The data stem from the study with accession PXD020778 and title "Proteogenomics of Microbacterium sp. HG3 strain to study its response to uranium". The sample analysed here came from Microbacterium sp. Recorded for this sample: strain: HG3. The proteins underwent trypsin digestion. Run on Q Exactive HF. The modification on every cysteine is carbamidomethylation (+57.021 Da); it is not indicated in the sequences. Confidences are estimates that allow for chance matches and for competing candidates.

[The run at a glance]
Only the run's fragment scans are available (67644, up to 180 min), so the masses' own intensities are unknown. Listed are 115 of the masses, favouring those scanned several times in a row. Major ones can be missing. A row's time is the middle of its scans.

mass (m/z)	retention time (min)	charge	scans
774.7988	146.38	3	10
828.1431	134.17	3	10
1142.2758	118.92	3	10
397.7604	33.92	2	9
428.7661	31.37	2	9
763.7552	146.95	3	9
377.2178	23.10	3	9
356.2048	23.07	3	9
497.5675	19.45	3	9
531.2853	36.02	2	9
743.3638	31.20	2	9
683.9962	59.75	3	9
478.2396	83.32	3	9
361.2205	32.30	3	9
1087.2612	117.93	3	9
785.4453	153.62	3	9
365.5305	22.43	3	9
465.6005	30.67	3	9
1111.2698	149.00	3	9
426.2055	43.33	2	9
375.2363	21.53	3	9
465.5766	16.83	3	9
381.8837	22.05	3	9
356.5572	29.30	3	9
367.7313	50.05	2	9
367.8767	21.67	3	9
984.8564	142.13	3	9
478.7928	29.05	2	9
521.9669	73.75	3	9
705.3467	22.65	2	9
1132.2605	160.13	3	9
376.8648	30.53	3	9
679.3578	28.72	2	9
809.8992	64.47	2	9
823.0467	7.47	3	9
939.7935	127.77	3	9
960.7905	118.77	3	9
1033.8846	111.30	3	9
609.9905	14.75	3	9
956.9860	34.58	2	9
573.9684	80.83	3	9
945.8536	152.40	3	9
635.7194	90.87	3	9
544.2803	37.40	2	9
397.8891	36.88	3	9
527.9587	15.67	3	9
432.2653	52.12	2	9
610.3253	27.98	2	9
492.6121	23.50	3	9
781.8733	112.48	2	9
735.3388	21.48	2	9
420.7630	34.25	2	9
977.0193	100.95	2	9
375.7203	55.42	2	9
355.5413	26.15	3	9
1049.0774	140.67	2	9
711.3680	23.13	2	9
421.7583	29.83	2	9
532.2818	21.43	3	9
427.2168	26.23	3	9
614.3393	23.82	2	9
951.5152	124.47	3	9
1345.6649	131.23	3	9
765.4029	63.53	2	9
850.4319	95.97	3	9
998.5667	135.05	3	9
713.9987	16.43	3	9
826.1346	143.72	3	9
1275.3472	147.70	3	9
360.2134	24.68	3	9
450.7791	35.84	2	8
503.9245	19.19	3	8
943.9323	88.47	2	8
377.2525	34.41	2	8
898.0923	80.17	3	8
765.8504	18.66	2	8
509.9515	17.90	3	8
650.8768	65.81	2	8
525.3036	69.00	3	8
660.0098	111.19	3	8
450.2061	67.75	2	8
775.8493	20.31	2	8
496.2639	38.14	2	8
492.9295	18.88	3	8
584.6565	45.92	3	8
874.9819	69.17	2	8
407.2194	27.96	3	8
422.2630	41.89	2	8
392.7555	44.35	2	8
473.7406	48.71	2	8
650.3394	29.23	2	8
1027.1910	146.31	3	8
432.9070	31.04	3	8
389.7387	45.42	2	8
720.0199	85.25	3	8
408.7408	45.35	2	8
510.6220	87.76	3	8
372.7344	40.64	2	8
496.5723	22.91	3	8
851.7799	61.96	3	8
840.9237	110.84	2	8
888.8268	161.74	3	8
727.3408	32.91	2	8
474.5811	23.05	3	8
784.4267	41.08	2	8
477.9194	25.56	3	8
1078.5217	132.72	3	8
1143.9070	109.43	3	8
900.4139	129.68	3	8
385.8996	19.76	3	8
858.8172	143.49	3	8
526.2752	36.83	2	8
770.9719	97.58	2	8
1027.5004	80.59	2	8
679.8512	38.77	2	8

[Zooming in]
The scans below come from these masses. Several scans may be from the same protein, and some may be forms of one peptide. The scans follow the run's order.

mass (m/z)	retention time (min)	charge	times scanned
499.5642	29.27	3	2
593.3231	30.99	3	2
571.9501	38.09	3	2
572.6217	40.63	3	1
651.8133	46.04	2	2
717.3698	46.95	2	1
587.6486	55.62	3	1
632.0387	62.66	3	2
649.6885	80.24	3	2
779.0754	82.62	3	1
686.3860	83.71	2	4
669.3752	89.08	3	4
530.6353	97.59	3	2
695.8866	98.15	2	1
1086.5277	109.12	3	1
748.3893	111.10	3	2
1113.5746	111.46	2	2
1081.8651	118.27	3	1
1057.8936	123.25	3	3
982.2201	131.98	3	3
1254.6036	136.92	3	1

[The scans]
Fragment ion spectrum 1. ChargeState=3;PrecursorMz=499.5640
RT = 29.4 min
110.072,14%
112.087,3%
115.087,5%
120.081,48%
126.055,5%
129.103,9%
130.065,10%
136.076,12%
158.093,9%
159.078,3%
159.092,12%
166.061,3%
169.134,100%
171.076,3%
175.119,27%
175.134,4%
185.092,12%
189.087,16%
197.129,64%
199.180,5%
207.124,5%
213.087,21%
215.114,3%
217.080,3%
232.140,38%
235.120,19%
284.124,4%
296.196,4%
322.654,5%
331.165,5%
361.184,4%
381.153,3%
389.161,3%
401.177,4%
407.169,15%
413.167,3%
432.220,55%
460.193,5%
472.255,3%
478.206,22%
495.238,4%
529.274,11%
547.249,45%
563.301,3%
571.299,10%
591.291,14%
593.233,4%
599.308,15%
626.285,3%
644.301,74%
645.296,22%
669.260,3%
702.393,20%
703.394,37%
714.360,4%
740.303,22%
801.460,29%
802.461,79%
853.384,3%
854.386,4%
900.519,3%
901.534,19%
Marked peaks:
m/z 175.12: y1 +R
m/z 232.14: y2 +G
m/z 361.18: y3 +E
m/z 432.22: y4 +A
m/z 547.25: y5 +D
m/z 644.30: y6 +P
m/z 322.65: y6^2+
m/z 669.26: b6
m/z 740.30: b7 +A
m/z 853.38: b8 +I
m/z 158.09: y1-NH3
m/z 215.11: y2-NH3
m/z 626.29: y6-H2O
m/z 284.12: int(PDA)
m/z 381.15: int(HGDA)
m/z 407.17: int(DPHG)
m/z 413.17: int(PDAE)
m/z 478.21: int(PHGDA)
m/z 591.29: int(PHGDAI)
m/z 110.07: Imm-H
m/z 112.09: Imm-R-NH3
m/z 120.08: Imm-F
Possible identities:
1. FDPHGDAIPDAEGR | 0.99

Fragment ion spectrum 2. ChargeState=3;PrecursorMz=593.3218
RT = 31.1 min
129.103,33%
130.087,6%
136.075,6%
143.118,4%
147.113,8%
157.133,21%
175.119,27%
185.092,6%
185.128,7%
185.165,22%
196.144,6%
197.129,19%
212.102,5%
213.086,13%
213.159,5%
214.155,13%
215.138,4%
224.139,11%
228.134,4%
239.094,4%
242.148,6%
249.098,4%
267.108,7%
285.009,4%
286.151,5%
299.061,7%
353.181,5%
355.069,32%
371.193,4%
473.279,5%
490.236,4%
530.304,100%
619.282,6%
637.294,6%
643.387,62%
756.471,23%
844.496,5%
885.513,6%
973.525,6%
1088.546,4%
Marked peaks:
m/z 175.12: y1 +R
m/z 473.28: y4 +AVQ
m/z 530.30: y5 +G
m/z 643.39: y6 +L
m/z 756.47: y7 +L
m/z 885.51: y8 +E
m/z 242.15: b2 +QL
m/z 371.19: b3 +E
m/z 637.29: b5 +HE
m/z 286.15: y2-NH3
m/z 224.14: b2-H2O
m/z 353.18: b3-H2O
m/z 490.24: b4-H2O
m/z 619.28: b5-H2O
m/z 214.16: a2
m/z 228.13: int(VQ)
m/z 249.10: int(EH-H2O)
m/z 267.11: int(EH)
Possible identities:
1. QLEHEKQELLGAVQR | 0.99

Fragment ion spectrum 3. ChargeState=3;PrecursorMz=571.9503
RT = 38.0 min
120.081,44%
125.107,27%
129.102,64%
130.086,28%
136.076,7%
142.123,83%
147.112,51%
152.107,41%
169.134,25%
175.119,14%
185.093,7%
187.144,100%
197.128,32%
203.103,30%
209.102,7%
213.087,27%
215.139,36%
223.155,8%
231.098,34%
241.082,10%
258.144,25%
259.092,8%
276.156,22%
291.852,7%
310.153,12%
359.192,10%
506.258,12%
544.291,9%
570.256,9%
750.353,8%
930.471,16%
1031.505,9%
Marked peaks:
m/z 147.11: y1 +K
m/z 276.16: y2 +E
m/z 570.26: y4 +FM[Oxidation]
m/z 750.35: y12^2+
m/z 215.14: b2 +LT
m/z 129.10: y1-H2O
m/z 130.09: y1-NH3
m/z 258.14: y2-H2O
m/z 359.19: y3-CH4SO
m/z 506.26: y4-CH4SO
m/z 197.13: b2-H2O
m/z 187.14: a2
m/z 203.10: int(TE-CO)
m/z 213.09: int(TE-H2O)
m/z 231.10: int(TE)
m/z 241.08: int(EE-H2O)
m/z 259.09: int(EE)
m/z 120.08: Imm-F
Possible identities:
1. LTEEESSRLVFM[Oxidation]EK | 0.90

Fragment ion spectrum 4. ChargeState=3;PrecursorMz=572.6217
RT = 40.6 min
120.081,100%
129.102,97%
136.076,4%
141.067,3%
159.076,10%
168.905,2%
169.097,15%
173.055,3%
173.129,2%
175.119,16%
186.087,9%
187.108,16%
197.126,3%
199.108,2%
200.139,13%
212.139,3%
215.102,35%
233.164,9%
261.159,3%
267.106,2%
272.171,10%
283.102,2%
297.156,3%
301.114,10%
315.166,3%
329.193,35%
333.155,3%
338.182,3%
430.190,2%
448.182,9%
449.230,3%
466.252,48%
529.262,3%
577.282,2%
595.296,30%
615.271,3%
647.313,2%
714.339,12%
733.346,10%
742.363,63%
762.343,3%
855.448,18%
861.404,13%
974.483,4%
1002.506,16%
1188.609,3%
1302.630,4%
Marked peaks:
m/z 175.12: y1 +R
m/z 272.17: y2 +P
m/z 329.19: y3 +G
m/z 466.25: y4 +H
m/z 595.30: y5 +E
m/z 742.36: y6 +F
m/z 855.45: y7 +L
m/z 1002.51: y8 +F
m/z 1302.63: y11 +DGQ
m/z 215.10: b2 +VD
m/z 529.26: b5 +AKD
m/z 714.34: b7 +GQ
m/z 861.40: b8 +F
m/z 974.48: b9 +L
m/z 449.23: y4-NH3
m/z 577.28: y5-H2O
m/z 199.11: b4-NH3^2+
m/z 187.11: a2
m/z 173.06: int(DG)
m/z 186.09: int(GQ)
m/z 200.14: int(AK)
m/z 233.16: int(FL-CO)
m/z 261.16: int(FL)
m/z 267.11: int(EH)
m/z 301.11: int(DGQ)
m/z 315.17: int(DAK)
m/z 333.16: int(GQF)
m/z 430.19: int(DAKD)
m/z 448.18: int(DGQF)
m/z 120.08: Imm-F
Possible identities:
1. VDAKDGQFLFEHGPR | 0.99

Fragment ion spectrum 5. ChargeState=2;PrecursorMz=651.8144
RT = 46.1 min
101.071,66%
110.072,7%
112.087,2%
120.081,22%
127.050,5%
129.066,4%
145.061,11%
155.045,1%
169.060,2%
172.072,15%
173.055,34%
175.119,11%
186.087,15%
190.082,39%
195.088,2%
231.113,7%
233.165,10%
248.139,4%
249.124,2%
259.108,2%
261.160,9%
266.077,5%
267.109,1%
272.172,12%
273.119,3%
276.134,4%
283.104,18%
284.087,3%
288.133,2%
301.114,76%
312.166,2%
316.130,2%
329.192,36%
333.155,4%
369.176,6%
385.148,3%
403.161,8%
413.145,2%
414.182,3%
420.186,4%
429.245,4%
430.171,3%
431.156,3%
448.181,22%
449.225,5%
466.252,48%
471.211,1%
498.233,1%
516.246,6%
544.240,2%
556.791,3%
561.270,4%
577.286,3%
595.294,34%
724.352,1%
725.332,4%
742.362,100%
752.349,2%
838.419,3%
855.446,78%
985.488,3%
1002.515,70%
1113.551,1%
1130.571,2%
Relative to scan 4, the neutral mass is about 413.23 Da lighter. Shared peaks include that scan's y1, y2, y3, y4, y5, y6, y7 and y8. Shifted by that mass: scan 4's b7 to 301.11 (b3 here), b8 to 448.18 (b4 here).
Marked peaks:
m/z 175.12: y1 +R
m/z 272.17: y2 +P
m/z 329.19: y3 +G
m/z 466.25: y4 +H
m/z 595.29: y5 +E
m/z 742.36: y6 +F
m/z 855.45: y7 +L
m/z 1002.52: y8 +F
m/z 1130.57: y9 +Q
m/z 173.06: b2 +DG
m/z 301.11: b3 +Q
m/z 448.18: b4 +F
m/z 561.27: b5 +L
m/z 312.17: y3-NH3
m/z 449.23: y4-NH3
m/z 577.29: y5-H2O
m/z 724.35: y6-H2O
m/z 725.33: y6-NH3
m/z 838.42: y7-NH3
m/z 985.49: y8-NH3
m/z 1113.55: y9-NH3
m/z 155.05: b2-H2O
m/z 283.10: b3-H2O
m/z 284.09: b3-NH3
m/z 430.17: b4-H2O
m/z 431.16: b4-NH3
m/z 544.24: b5-NH3
m/z 145.06: a2
m/z 273.12: a3
m/z 420.19: a4
m/z 186.09: int(GQ)
m/z 195.09: int(HG)
m/z 233.17: int(FL-CO)
m/z 248.14: int(QF-CO)
m/z 261.16: int(FL)
m/z 267.11: int(EH)
m/z 276.13: int(QF)
m/z 333.16: int(GQF)
m/z 101.07: Imm-Q
m/z 110.07: Imm-H
m/z 112.09: Imm-R-NH3
m/z 120.08: Imm-F
Possible identities:
1. DGQFLFEHGPR | 0.99

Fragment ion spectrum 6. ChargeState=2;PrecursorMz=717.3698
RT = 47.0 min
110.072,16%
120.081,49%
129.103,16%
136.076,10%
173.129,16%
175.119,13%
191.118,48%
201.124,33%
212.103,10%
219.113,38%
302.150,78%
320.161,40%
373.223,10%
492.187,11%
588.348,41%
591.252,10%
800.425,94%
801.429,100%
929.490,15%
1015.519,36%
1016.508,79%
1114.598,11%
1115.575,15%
Marked peaks:
m/z 175.12: y1 +R
m/z 588.35: y6
m/z 800.43: y8 +PD
m/z 1015.52: y10 +SQ
m/z 219.11: b2 +AF
m/z 320.16: b3 +T
m/z 302.15: b3-H2O
m/z 191.12: a2
m/z 173.13: int(TV-CO)
m/z 201.12: int(TV)
m/z 120.08: Imm-F
Possible identities:
1. AFTVSQPDTLAAGR | 0.90

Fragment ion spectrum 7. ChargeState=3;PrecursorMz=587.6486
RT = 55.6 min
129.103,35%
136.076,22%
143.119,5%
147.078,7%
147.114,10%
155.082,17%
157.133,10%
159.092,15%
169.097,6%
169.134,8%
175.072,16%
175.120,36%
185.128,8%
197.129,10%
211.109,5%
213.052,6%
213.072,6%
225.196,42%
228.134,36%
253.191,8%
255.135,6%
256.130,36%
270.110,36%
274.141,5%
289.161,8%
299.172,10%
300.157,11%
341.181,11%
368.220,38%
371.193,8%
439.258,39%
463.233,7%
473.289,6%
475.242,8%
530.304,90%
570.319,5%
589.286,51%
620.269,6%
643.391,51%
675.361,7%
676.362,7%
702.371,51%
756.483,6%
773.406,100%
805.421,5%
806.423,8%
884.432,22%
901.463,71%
Relative to scan 2, this peptide measures about 17.02 Da lighter. Shared peaks include scan 2's y1, y4, y5, y6 and y7. Shifted by that mass: that scan's b5 to 620.27.
Marked peaks:
m/z 175.12: y1 +R
m/z 473.29: y4 +AVQ
m/z 530.30: y5 +G
m/z 643.39: y6 +L
m/z 756.48: y7 +L
m/z 620.27: b5
m/z 197.13: a2
m/z 228.13: int(GAV)
m/z 299.17: int(AVQ)
m/z 371.19: int(QEL)
Possible identities:
1. [Gln->pyro-Glu]-QLEHEKQELLGAVQR | 0.90

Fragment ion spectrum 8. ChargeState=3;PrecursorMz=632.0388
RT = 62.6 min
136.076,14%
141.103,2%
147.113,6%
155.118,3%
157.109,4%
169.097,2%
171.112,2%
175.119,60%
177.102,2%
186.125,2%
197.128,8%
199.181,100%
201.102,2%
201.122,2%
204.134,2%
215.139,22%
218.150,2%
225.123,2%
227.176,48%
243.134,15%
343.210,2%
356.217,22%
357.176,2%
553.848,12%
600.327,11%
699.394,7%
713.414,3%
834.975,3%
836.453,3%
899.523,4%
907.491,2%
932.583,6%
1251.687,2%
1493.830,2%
Marked peaks:
m/z 175.12: y1 +R
m/z 553.85: y10^2+
m/z 713.41: y13^2+ +GFD
m/z 227.18: b2 +LI
m/z 356.22: b3 +E
m/z 157.11: y1-H2O
m/z 199.18: a2
m/z 141.10: int(PA-CO)
m/z 169.10: int(PA)
m/z 171.11: int(IG)
m/z 215.14: int(IE-CO)
m/z 225.12: int(IE-H2O)
m/z 243.13: int(IE)
Possible identities:
1. LIEIGFDPALGARPLRR | 0.90

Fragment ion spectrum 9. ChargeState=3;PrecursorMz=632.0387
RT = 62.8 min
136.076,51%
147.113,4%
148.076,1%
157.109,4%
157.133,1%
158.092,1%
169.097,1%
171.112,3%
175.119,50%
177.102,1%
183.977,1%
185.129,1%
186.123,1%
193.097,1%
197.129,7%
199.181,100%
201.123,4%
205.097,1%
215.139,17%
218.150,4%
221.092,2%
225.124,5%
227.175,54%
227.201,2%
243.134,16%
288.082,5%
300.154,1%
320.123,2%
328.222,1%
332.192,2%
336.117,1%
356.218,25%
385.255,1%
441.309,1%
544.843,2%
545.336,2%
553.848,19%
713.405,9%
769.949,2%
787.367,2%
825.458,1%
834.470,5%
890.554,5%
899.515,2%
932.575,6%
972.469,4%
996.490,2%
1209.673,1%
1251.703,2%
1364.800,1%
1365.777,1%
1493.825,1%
Same precursor as scan 8 and at about the same time. Shared peaks include that scan's b2, b3, y1, y10^2+ and y13^2+.
Marked peaks:
m/z 175.12: y1 +R
m/z 553.85: y10^2+
m/z 713.41: y13^2+ +GFD
m/z 769.95: y14^2+ +I
m/z 834.47: y15^2+ +E
m/z 227.18: b2 +LI
m/z 356.22: b3 +E
m/z 157.11: y1-H2O
m/z 158.09: y1-NH3
m/z 545.34: y10-NH3^2+
m/z 825.46: y15-H2O^2+
m/z 199.18: a2
m/z 328.22: a3
m/z 157.13: int(AL-CO)
m/z 169.10: int(PA)
m/z 171.11: int(IG)
m/z 177.10: int(GF-CO)
m/z 185.13: int(AL)
m/z 205.10: int(GF)
m/z 215.14: int(IE-CO)
m/z 225.12: int(IE-H2O)
m/z 243.13: int(IE)
m/z 300.15: int(EIG)
m/z 320.12: int(GFD)
Possible identities:
1. LIEIGFDPALGARPLRR | 0.90

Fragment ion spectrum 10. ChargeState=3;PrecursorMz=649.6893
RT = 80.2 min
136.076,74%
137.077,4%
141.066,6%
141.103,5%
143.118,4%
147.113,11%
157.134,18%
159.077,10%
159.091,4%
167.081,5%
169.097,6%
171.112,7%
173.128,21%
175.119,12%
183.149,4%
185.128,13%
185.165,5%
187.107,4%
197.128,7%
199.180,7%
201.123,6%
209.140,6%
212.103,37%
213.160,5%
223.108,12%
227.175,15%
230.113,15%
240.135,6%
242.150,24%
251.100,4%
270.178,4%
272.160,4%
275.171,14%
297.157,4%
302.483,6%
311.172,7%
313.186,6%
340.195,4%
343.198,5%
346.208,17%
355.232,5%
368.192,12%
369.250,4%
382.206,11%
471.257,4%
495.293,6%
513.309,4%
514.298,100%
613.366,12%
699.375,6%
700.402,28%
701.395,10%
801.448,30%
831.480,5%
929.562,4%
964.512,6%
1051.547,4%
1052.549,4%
Marked peaks:
m/z 147.11: y1 +K
m/z 275.17: y3 +GA
m/z 346.21: y4 +A
m/z 514.30: y6 +PA
m/z 613.37: y7 +V
m/z 700.40: y8 +S
m/z 801.45: y9 +T
m/z 964.51: y10 +Y
m/z 1051.55: y11 +S
m/z 159.08: b2 +AS
m/z 230.11: b3 +A
m/z 343.20: b4 +L
m/z 513.31: b6 +GL
m/z 201.12: y2-NH3
m/z 141.07: b2-H2O
m/z 212.10: b3-H2O
m/z 382.21: b5-H2O
m/z 495.29: b6-H2O
m/z 141.10: int(PA-CO)
m/z 143.12: int(LG-CO)
m/z 157.13: int(AL-CO)
m/z 169.10: int(PA)
m/z 171.11: int(LG)
m/z 185.13: int(AL)
m/z 187.11: int(SV)
m/z 197.13: int(VP)
m/z 223.11: int(SY-CO)
m/z 240.14: int(PAA)
m/z 242.15: int(ALG)
m/z 251.10: int(SY)
m/z 272.16: int(SAL)
m/z 297.16: int(PAAG)
m/z 313.19: int(ALAG)
m/z 355.23: int(ALGL)
m/z 368.19: int(PAAGA)
m/z 369.25: int(LALA)
m/z 136.08: Imm-Y
m/z 137.08: Imm-Y isotope
m/z 1052.55: y11 isotope
Possible identities:
1. ASALGLALAGASYTSVPAAGAK | 0.99

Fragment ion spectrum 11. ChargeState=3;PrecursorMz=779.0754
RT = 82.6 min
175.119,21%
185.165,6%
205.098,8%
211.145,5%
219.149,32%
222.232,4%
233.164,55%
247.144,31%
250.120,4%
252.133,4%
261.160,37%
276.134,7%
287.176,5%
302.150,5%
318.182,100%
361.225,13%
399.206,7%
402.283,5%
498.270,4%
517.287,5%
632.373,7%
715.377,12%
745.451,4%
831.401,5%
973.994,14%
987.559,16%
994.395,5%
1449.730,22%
Marked peaks:
m/z 175.12: y1 +R
m/z 402.28: y3 +KV
m/z 632.37: y5 +TE
m/z 745.45: y6 +L
m/z 987.56: y9 +GGQ
m/z 1449.73: y13
m/z 973.99: y18^2+
m/z 261.16: b2 +LF
m/z 318.18: b3 +G
m/z 233.16: a2
m/z 205.10: int(FG)
m/z 219.15: int(FV-CO)
m/z 247.14: int(FV)
m/z 252.13: int(PPG)
m/z 276.13: int(FGA)
m/z 302.15: int(PGF)
m/z 399.21: int(PPGF)
m/z 498.27: int(PPGFV)
Possible identities:
1. LFGAPPGFVGFEEGGQLTEKVR | 0.90

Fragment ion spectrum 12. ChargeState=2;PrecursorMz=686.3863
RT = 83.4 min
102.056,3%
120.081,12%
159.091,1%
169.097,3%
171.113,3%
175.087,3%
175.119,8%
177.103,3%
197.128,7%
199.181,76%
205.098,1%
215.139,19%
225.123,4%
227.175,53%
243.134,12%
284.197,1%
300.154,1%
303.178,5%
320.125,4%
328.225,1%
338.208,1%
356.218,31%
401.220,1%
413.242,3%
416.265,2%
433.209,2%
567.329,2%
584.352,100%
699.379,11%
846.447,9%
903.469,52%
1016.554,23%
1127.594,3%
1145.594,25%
Compared with scan 9, the neutral mass is about 522.34 Da lighter. The peaks in common include scan 9's b2, b3 and y1.
Marked peaks:
m/z 175.12: y1 +R
m/z 303.18: y3 +GA
m/z 416.27: y4 +L
m/z 584.35: y6 +PA
m/z 699.38: y7 +D
m/z 846.45: y8 +F
m/z 903.47: y9 +G
m/z 1016.55: y10 +I
m/z 1145.59: y11 +E
m/z 227.18: b2 +LI
m/z 356.22: b3 +E
m/z 567.33: y6-NH3
m/z 1127.59: y11-H2O
m/z 338.21: b3-H2O
m/z 199.18: a2
m/z 328.23: a3
m/z 169.10: int(PA)
m/z 171.11: int(IG)
m/z 177.10: int(GF-CO)
m/z 205.10: int(GF)
m/z 215.14: int(IE-CO)
m/z 225.12: int(IE-H2O)
m/z 243.13: int(IE)
m/z 300.15: int(EIG)
m/z 320.13: int(GFD)
m/z 413.24: int(IEIG)
m/z 433.21: int(IGFD)
m/z 102.06: Imm-E
m/z 120.08: Imm-F
Possible identities:
1. LIEIGFDPALGAR | 0.99

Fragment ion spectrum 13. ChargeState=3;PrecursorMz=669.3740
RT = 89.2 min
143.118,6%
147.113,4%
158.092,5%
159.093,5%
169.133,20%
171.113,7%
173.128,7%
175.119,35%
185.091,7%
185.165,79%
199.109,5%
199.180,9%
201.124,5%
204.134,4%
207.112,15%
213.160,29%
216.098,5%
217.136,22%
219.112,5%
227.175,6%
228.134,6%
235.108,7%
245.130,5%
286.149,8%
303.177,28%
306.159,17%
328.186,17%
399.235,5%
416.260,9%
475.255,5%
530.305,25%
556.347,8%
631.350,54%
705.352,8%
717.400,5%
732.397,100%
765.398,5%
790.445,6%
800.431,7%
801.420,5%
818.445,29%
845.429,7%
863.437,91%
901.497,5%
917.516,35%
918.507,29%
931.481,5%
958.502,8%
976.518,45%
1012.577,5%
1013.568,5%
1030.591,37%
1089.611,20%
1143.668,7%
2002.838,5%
Marked peaks:
m/z 175.12: y1 +R
m/z 303.18: y3 +GA
m/z 416.26: y4 +L
m/z 530.31: y5 +N
m/z 631.35: y6 +T
m/z 732.40: y7 +T
m/z 863.44: y8 +M
m/z 976.52: y9 +I
m/z 1089.61: y10 +I
m/z 213.16: b2 +IV
m/z 328.19: b3 +D
m/z 475.26: b4 +F
m/z 717.40: b6 +KN
m/z 818.45: b7 +T
m/z 917.52: b8 +V
m/z 1030.59: b9 +I
m/z 1143.67: b10 +I
m/z 158.09: y1-NH3
m/z 286.15: y3-NH3
m/z 399.24: y4-NH3
m/z 845.43: y8-H2O
m/z 958.50: y9-H2O
m/z 800.43: b7-H2O
m/z 801.42: b7-NH3
m/z 1012.58: b9-H2O
m/z 1013.57: b9-NH3
m/z 185.17: a2
m/z 790.45: a7
m/z 143.12: int(LG-CO)
m/z 171.11: int(LG)
m/z 173.13: int(TV-CO)
m/z 199.18: int(II-CO)
m/z 201.12: int(TV)
m/z 216.10: int(NT)
m/z 217.14: int(IM-CO)
m/z 227.18: int(II)
m/z 228.13: int(NL)
m/z 245.13: int(IM)
Possible identities:
1. IVDFKNTVIIMTTNLGAR | 0.55
2. VIDFKNTVIIMTTNLGAR | 0.45
More than one sequence is compatible with the scan.

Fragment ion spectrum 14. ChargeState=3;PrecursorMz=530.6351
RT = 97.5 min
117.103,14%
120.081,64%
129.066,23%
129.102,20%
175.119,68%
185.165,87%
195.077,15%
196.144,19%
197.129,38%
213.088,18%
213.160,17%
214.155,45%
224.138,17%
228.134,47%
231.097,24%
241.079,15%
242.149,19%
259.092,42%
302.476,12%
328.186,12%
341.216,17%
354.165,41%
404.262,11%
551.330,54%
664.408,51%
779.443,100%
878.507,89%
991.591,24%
Marked peaks:
m/z 175.12: y1 +R
m/z 404.26: y3 +TK
m/z 551.33: y4 +F
m/z 664.41: y5 +L
m/z 779.44: y6 +D
m/z 878.51: y7 +V
m/z 991.59: y8 +I
m/z 259.09: b2 +EE
m/z 241.08: b2-H2O
m/z 354.17: b3-H2O
m/z 231.10: a2
m/z 185.17: int(LV-CO)
m/z 213.16: int(LV)
m/z 214.16: int(QI-CO)
m/z 228.13: int(VQ)
m/z 242.15: int(QI)
m/z 328.19: int(IVD)
m/z 341.22: int(LVQ)
m/z 120.08: Imm-F
Possible identities:
1. EELVQIVDLFTKR | 0.99

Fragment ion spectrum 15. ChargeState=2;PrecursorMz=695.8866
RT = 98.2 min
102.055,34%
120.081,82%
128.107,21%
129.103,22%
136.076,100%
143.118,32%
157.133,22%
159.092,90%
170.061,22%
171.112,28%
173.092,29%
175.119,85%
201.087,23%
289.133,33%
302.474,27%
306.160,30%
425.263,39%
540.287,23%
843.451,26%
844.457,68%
Marked peaks: no ion series assigned
Possible identities: none found

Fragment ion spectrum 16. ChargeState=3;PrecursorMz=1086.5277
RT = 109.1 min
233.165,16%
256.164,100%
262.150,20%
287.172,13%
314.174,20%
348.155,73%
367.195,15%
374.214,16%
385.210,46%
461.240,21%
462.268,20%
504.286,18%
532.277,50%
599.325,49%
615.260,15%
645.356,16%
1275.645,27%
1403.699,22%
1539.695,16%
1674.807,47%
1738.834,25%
Marked peaks:
m/z 262.15: y2 +SR
m/z 462.27: y4 +TV
m/z 599.33: y5 +H
m/z 1738.83: y15
m/z 256.16: b3 +ALA
m/z 385.21: b4 +E
m/z 532.28: b5 +F
m/z 645.36: b6 +L
m/z 1674.81: y15-CH4SO
m/z 367.20: b4-H2O
m/z 314.17: int(LAE)
m/z 348.16: int(AEF)
m/z 461.24: int(LAEF)
Possible identities:
1. ALAEFLFDDEAALISLDM[Oxidation]SEFGEKHTVSR | 0.90

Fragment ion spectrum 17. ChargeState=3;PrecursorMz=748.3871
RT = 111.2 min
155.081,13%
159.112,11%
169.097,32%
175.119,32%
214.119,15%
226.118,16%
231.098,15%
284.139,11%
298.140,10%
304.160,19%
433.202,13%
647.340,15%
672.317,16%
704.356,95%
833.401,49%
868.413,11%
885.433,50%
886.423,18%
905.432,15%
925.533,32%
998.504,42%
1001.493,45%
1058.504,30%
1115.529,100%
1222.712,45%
Marked peaks:
m/z 175.12: y1 +R
m/z 304.16: y2 +E
m/z 433.20: y3 +E
m/z 647.34: y5 +TI
m/z 704.36: y6 +G
m/z 833.40: y7 +E
m/z 1001.49: y9 +PA
m/z 1058.50: y10 +G
m/z 1115.53: y11 +G
m/z 169.10: b2 +AP
m/z 886.42: y8-H2O
m/z 155.08: int(GP)
m/z 214.12: int(VN)
m/z 226.12: int(GPA)
m/z 284.14: int(PW)
m/z 298.14: int(PAE)
Possible identities:
1. APWSVM[Oxidation]VNILGGPAEGTIEER as its M+1 isotope | 0.80

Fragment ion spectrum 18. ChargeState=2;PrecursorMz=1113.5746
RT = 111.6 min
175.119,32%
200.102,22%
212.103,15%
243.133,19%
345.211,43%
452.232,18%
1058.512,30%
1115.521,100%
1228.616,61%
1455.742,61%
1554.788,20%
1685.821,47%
Marked peaks:
m/z 175.12: y1 +R
m/z 1058.51: y10
m/z 1115.52: y11 +G
m/z 1228.62: y12 +L
m/z 1455.74: y14 +NI
m/z 1554.79: y15 +V
m/z 1685.82: y16 +M
m/z 212.10: int(GGP)
m/z 243.13: int(IE)
Possible identities:
1. APWSVMVNILGGPAEGTIEER | 0.90

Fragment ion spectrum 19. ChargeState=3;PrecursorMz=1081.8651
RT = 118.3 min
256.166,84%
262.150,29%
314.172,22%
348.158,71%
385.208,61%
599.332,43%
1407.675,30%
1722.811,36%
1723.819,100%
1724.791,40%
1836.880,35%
Marked peaks:
m/z 262.15: y2 +SR
m/z 599.33: y5 +HTV
m/z 1407.68: y12
m/z 1722.81: y15 +SLD
m/z 256.17: b3 +ALA
m/z 385.21: b4 +E
m/z 314.17: int(LAE)
m/z 348.16: int(AEF)
m/z 1723.82: y15 isotope
Possible identities:
1. ALAEFLFDDEAALISLDMSEFGEKHTVSR as its M+2 isotope | 0.60

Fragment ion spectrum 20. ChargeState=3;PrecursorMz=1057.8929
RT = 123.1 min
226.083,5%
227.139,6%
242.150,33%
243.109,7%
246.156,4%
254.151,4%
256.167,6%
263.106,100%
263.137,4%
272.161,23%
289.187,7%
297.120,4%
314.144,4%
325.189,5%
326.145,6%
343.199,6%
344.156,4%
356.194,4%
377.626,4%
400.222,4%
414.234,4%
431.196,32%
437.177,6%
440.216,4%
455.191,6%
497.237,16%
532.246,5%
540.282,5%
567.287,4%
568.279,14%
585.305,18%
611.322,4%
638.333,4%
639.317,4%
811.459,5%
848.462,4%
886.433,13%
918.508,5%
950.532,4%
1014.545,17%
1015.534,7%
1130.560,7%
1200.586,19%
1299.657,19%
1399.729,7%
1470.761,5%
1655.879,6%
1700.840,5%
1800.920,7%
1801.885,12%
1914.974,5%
Marked peaks:
m/z 263.11: y2 +PM[Oxidation]
m/z 431.20: y4 +PA
m/z 532.25: y5 +T
m/z 886.43: y8 +PEK
m/z 1014.55: y9 +K
m/z 1200.59: y11 +AD
m/z 1299.66: y12 +V
m/z 1800.92: y17
m/z 272.16: b3 +SAL
m/z 400.22: b4 +Q
m/z 585.31: b6 +NA
m/z 950.53: y9-CH4SO
m/z 254.15: b3-H2O
m/z 497.24: b5-NH3
m/z 567.29: b6-H2O
m/z 568.28: b6-NH3
m/z 638.33: b7-H2O
m/z 639.32: b7-NH3
m/z 242.15: int(LQ)
m/z 243.11: int(QN)
m/z 256.17: int(IAA)
m/z 314.14: int(QNA)
m/z 343.20: int(AASI)
m/z 344.16: int(NAAS)
m/z 356.19: int(LQN)
m/z 414.23: int(VADK)
Possible identities:
1. SALQNAASIAALFLTTEAVVADKPEKTPAPM[Oxidation] | 0.90

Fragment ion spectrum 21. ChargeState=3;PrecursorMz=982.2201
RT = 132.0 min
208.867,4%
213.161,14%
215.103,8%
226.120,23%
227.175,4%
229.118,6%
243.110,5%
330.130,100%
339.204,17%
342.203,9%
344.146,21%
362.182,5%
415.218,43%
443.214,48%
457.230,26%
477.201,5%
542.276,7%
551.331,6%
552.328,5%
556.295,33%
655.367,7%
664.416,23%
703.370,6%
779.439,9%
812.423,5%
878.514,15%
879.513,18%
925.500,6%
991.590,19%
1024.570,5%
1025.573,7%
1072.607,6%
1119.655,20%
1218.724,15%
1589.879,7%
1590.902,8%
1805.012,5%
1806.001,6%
Relative to scan 14, the neutral mass is about 1354.76 Da heavier. Shared peaks include scan 14's y4, y5, y6, y7 and y8.
Marked peaks:
m/z 551.33: y4
m/z 664.42: y5 +L
m/z 779.44: y6 +D
m/z 878.51: y7 +V
m/z 991.59: y8 +I
m/z 1119.66: y9 +Q
m/z 1218.72: y10 +V
m/z 1589.88: y13 +EEL
m/z 1805.01: y15 +SK
m/z 215.10: b2 +VD
m/z 330.13: b3 +D
m/z 443.21: b4 +I
m/z 556.30: b5 +I
m/z 655.37: b6 +V
m/z 1025.57: b18-NH3^2+
m/z 415.22: a4
m/z 213.16: int(IV)
m/z 226.12: int(PQ)
m/z 227.18: int(II)
m/z 229.12: int(DI)
m/z 339.20: int(PQL)
m/z 342.20: int(DII)
m/z 344.15: int(DDI)
m/z 457.23: int(DDII)
m/z 1806.00: y15 isotope
Possible identities:
1. VDDIIVFPQLSKEELVQIVDLFTKR | 0.99

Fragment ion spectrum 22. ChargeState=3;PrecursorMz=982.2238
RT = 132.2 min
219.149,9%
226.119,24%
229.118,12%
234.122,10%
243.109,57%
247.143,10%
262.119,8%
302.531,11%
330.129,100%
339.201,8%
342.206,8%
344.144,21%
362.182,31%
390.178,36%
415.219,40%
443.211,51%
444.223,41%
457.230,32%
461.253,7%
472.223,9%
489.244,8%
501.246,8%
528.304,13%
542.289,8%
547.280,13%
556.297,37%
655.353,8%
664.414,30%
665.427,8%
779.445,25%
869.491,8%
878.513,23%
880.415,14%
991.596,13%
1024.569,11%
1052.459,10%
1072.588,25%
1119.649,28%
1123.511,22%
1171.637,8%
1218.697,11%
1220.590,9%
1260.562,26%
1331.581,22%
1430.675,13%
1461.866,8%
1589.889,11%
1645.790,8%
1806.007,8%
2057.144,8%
The same precursor as scan 21 and at about the same time. Recurring here: that scan's b4, b5, y5, y6, y7, y8, y9 and y13.
Marked peaks:
m/z 664.41: y5
m/z 779.45: y6 +D
m/z 878.51: y7 +V
m/z 991.60: y8 +I
m/z 1119.65: y9 +Q
m/z 1589.89: y13
m/z 330.13: b3 +VDD
m/z 443.21: b4 +I
m/z 556.30: b5 +I
m/z 415.22: a4
m/z 528.30: a5
m/z 339.20: int(PQL)
m/z 344.14: int(DDI)
m/z 457.23: int(DDII)
Possible identities:
1. VDDIIVFPQLSKEELVQIVDLFTKR | 0.90

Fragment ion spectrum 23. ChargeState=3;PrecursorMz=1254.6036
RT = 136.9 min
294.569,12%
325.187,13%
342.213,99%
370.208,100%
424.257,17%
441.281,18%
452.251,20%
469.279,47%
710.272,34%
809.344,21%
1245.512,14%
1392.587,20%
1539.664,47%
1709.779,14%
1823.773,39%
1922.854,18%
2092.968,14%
Marked peaks:
m/z 710.27: y6
m/z 809.34: y7 +V
m/z 1245.51: y11
m/z 1392.59: y12 +F
m/z 1539.66: y13 +F
m/z 1709.78: y15 +GI
m/z 1823.77: y16 +N
m/z 1922.85: y17 +V
m/z 2092.97: y19 +GI
m/z 370.21: b4
m/z 469.28: b5 +V
m/z 452.25: b5-NH3
m/z 342.21: a4
m/z 441.28: a5
Possible identities:
1. AANIVFDDAPIDQAVEGIVNGIFFNQGHVCCAGSR | 0.90

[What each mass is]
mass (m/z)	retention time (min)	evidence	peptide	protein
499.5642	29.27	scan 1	FDPHGDAIPDAEGR	-
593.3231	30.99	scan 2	QLEHEKQELLGAVQR	-
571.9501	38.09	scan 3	LTEEESSRLVFM[Oxidation]EK	ATP-dependent Clp protease ATP-binding subunit (A0AAJ5VA97)
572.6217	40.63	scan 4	VDAKDGQFLFEHGPR	ATP-dependent Clp protease ATP-binding subunit (A0AAJ5VA97)
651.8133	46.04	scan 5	DGQFLFEHGPR	ATP-dependent Clp protease ATP-binding subunit (A0AAJ5VA97)
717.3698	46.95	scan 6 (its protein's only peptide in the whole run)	AFTVSQPDTLAAGR	Aminotransferase class V-fold PLP-dependent enzyme (A0AAJ5V9N8) (rests on one peptide)
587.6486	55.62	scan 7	[Gln->pyro-Glu]-QLEHEKQELLGAVQR	-
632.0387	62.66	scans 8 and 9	LIEIGFDPALGARPLRR	ATP-dependent Clp protease ATP-binding subunit (A0AAJ5VA97)
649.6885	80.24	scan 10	ASALGLALAGASYTSVPAAGAK	-
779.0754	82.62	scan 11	LFGAPPGFVGFEEGGQLTEKVR	ATP-dependent Clp protease ATP-binding subunit (A0AAJ5VA97)
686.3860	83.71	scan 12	LIEIGFDPALGAR	ATP-dependent Clp protease ATP-binding subunit (A0AAJ5VA97)
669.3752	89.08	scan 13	IVDFKNTVIIMTTNLGAR (uncertain)	ATP-dependent Clp protease ATP-binding subunit (A0AAJ5VA97), if the peptide is right
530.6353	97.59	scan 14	EELVQIVDLFTKR	ATP-dependent Clp protease ATP-binding subunit (A0AAJ5VA97)
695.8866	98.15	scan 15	not assigned	-
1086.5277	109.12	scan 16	ALAEFLFDDEAALISLDM[Oxidation]SEFGEKHTVSR	ATP-dependent Clp protease ATP-binding subunit (A0AAJ5VA97)
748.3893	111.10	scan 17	APWSVM[Oxidation]VNILGGPAEGTIEER as its M+1 isotope (uncertain)	-
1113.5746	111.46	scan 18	APWSVMVNILGGPAEGTIEER	-
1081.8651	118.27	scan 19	ALAEFLFDDEAALISLDMSEFGEKHTVSR as its M+2 isotope (uncertain)	ATP-dependent Clp protease ATP-binding subunit (A0AAJ5VA97), if the peptide is right
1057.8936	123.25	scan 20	SALQNAASIAALFLTTEAVVADKPEKTPAPM[Oxidation]	-
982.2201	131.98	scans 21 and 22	VDDIIVFPQLSKEELVQIVDLFTKR	ATP-dependent Clp protease ATP-binding subunit (A0AAJ5VA97)
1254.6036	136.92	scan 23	AANIVFDDAPIDQAVEGIVNGIFFNQGHVCCAGSR	-

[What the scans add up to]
- Scans 3, 4, 5, 8, 9, 11, 12, 14, 16, 21 and 22: 9 peptides of ATP-dependent Clp protease ATP-binding subunit (PWF71_14845, A0AAJ5VA97, Microbacterium maritypicum). These scans cover residues 499-512, 565-615, 713-737, 759-775 and 802-816 of its 844 residues. Scans 13 and 19 may belong here too.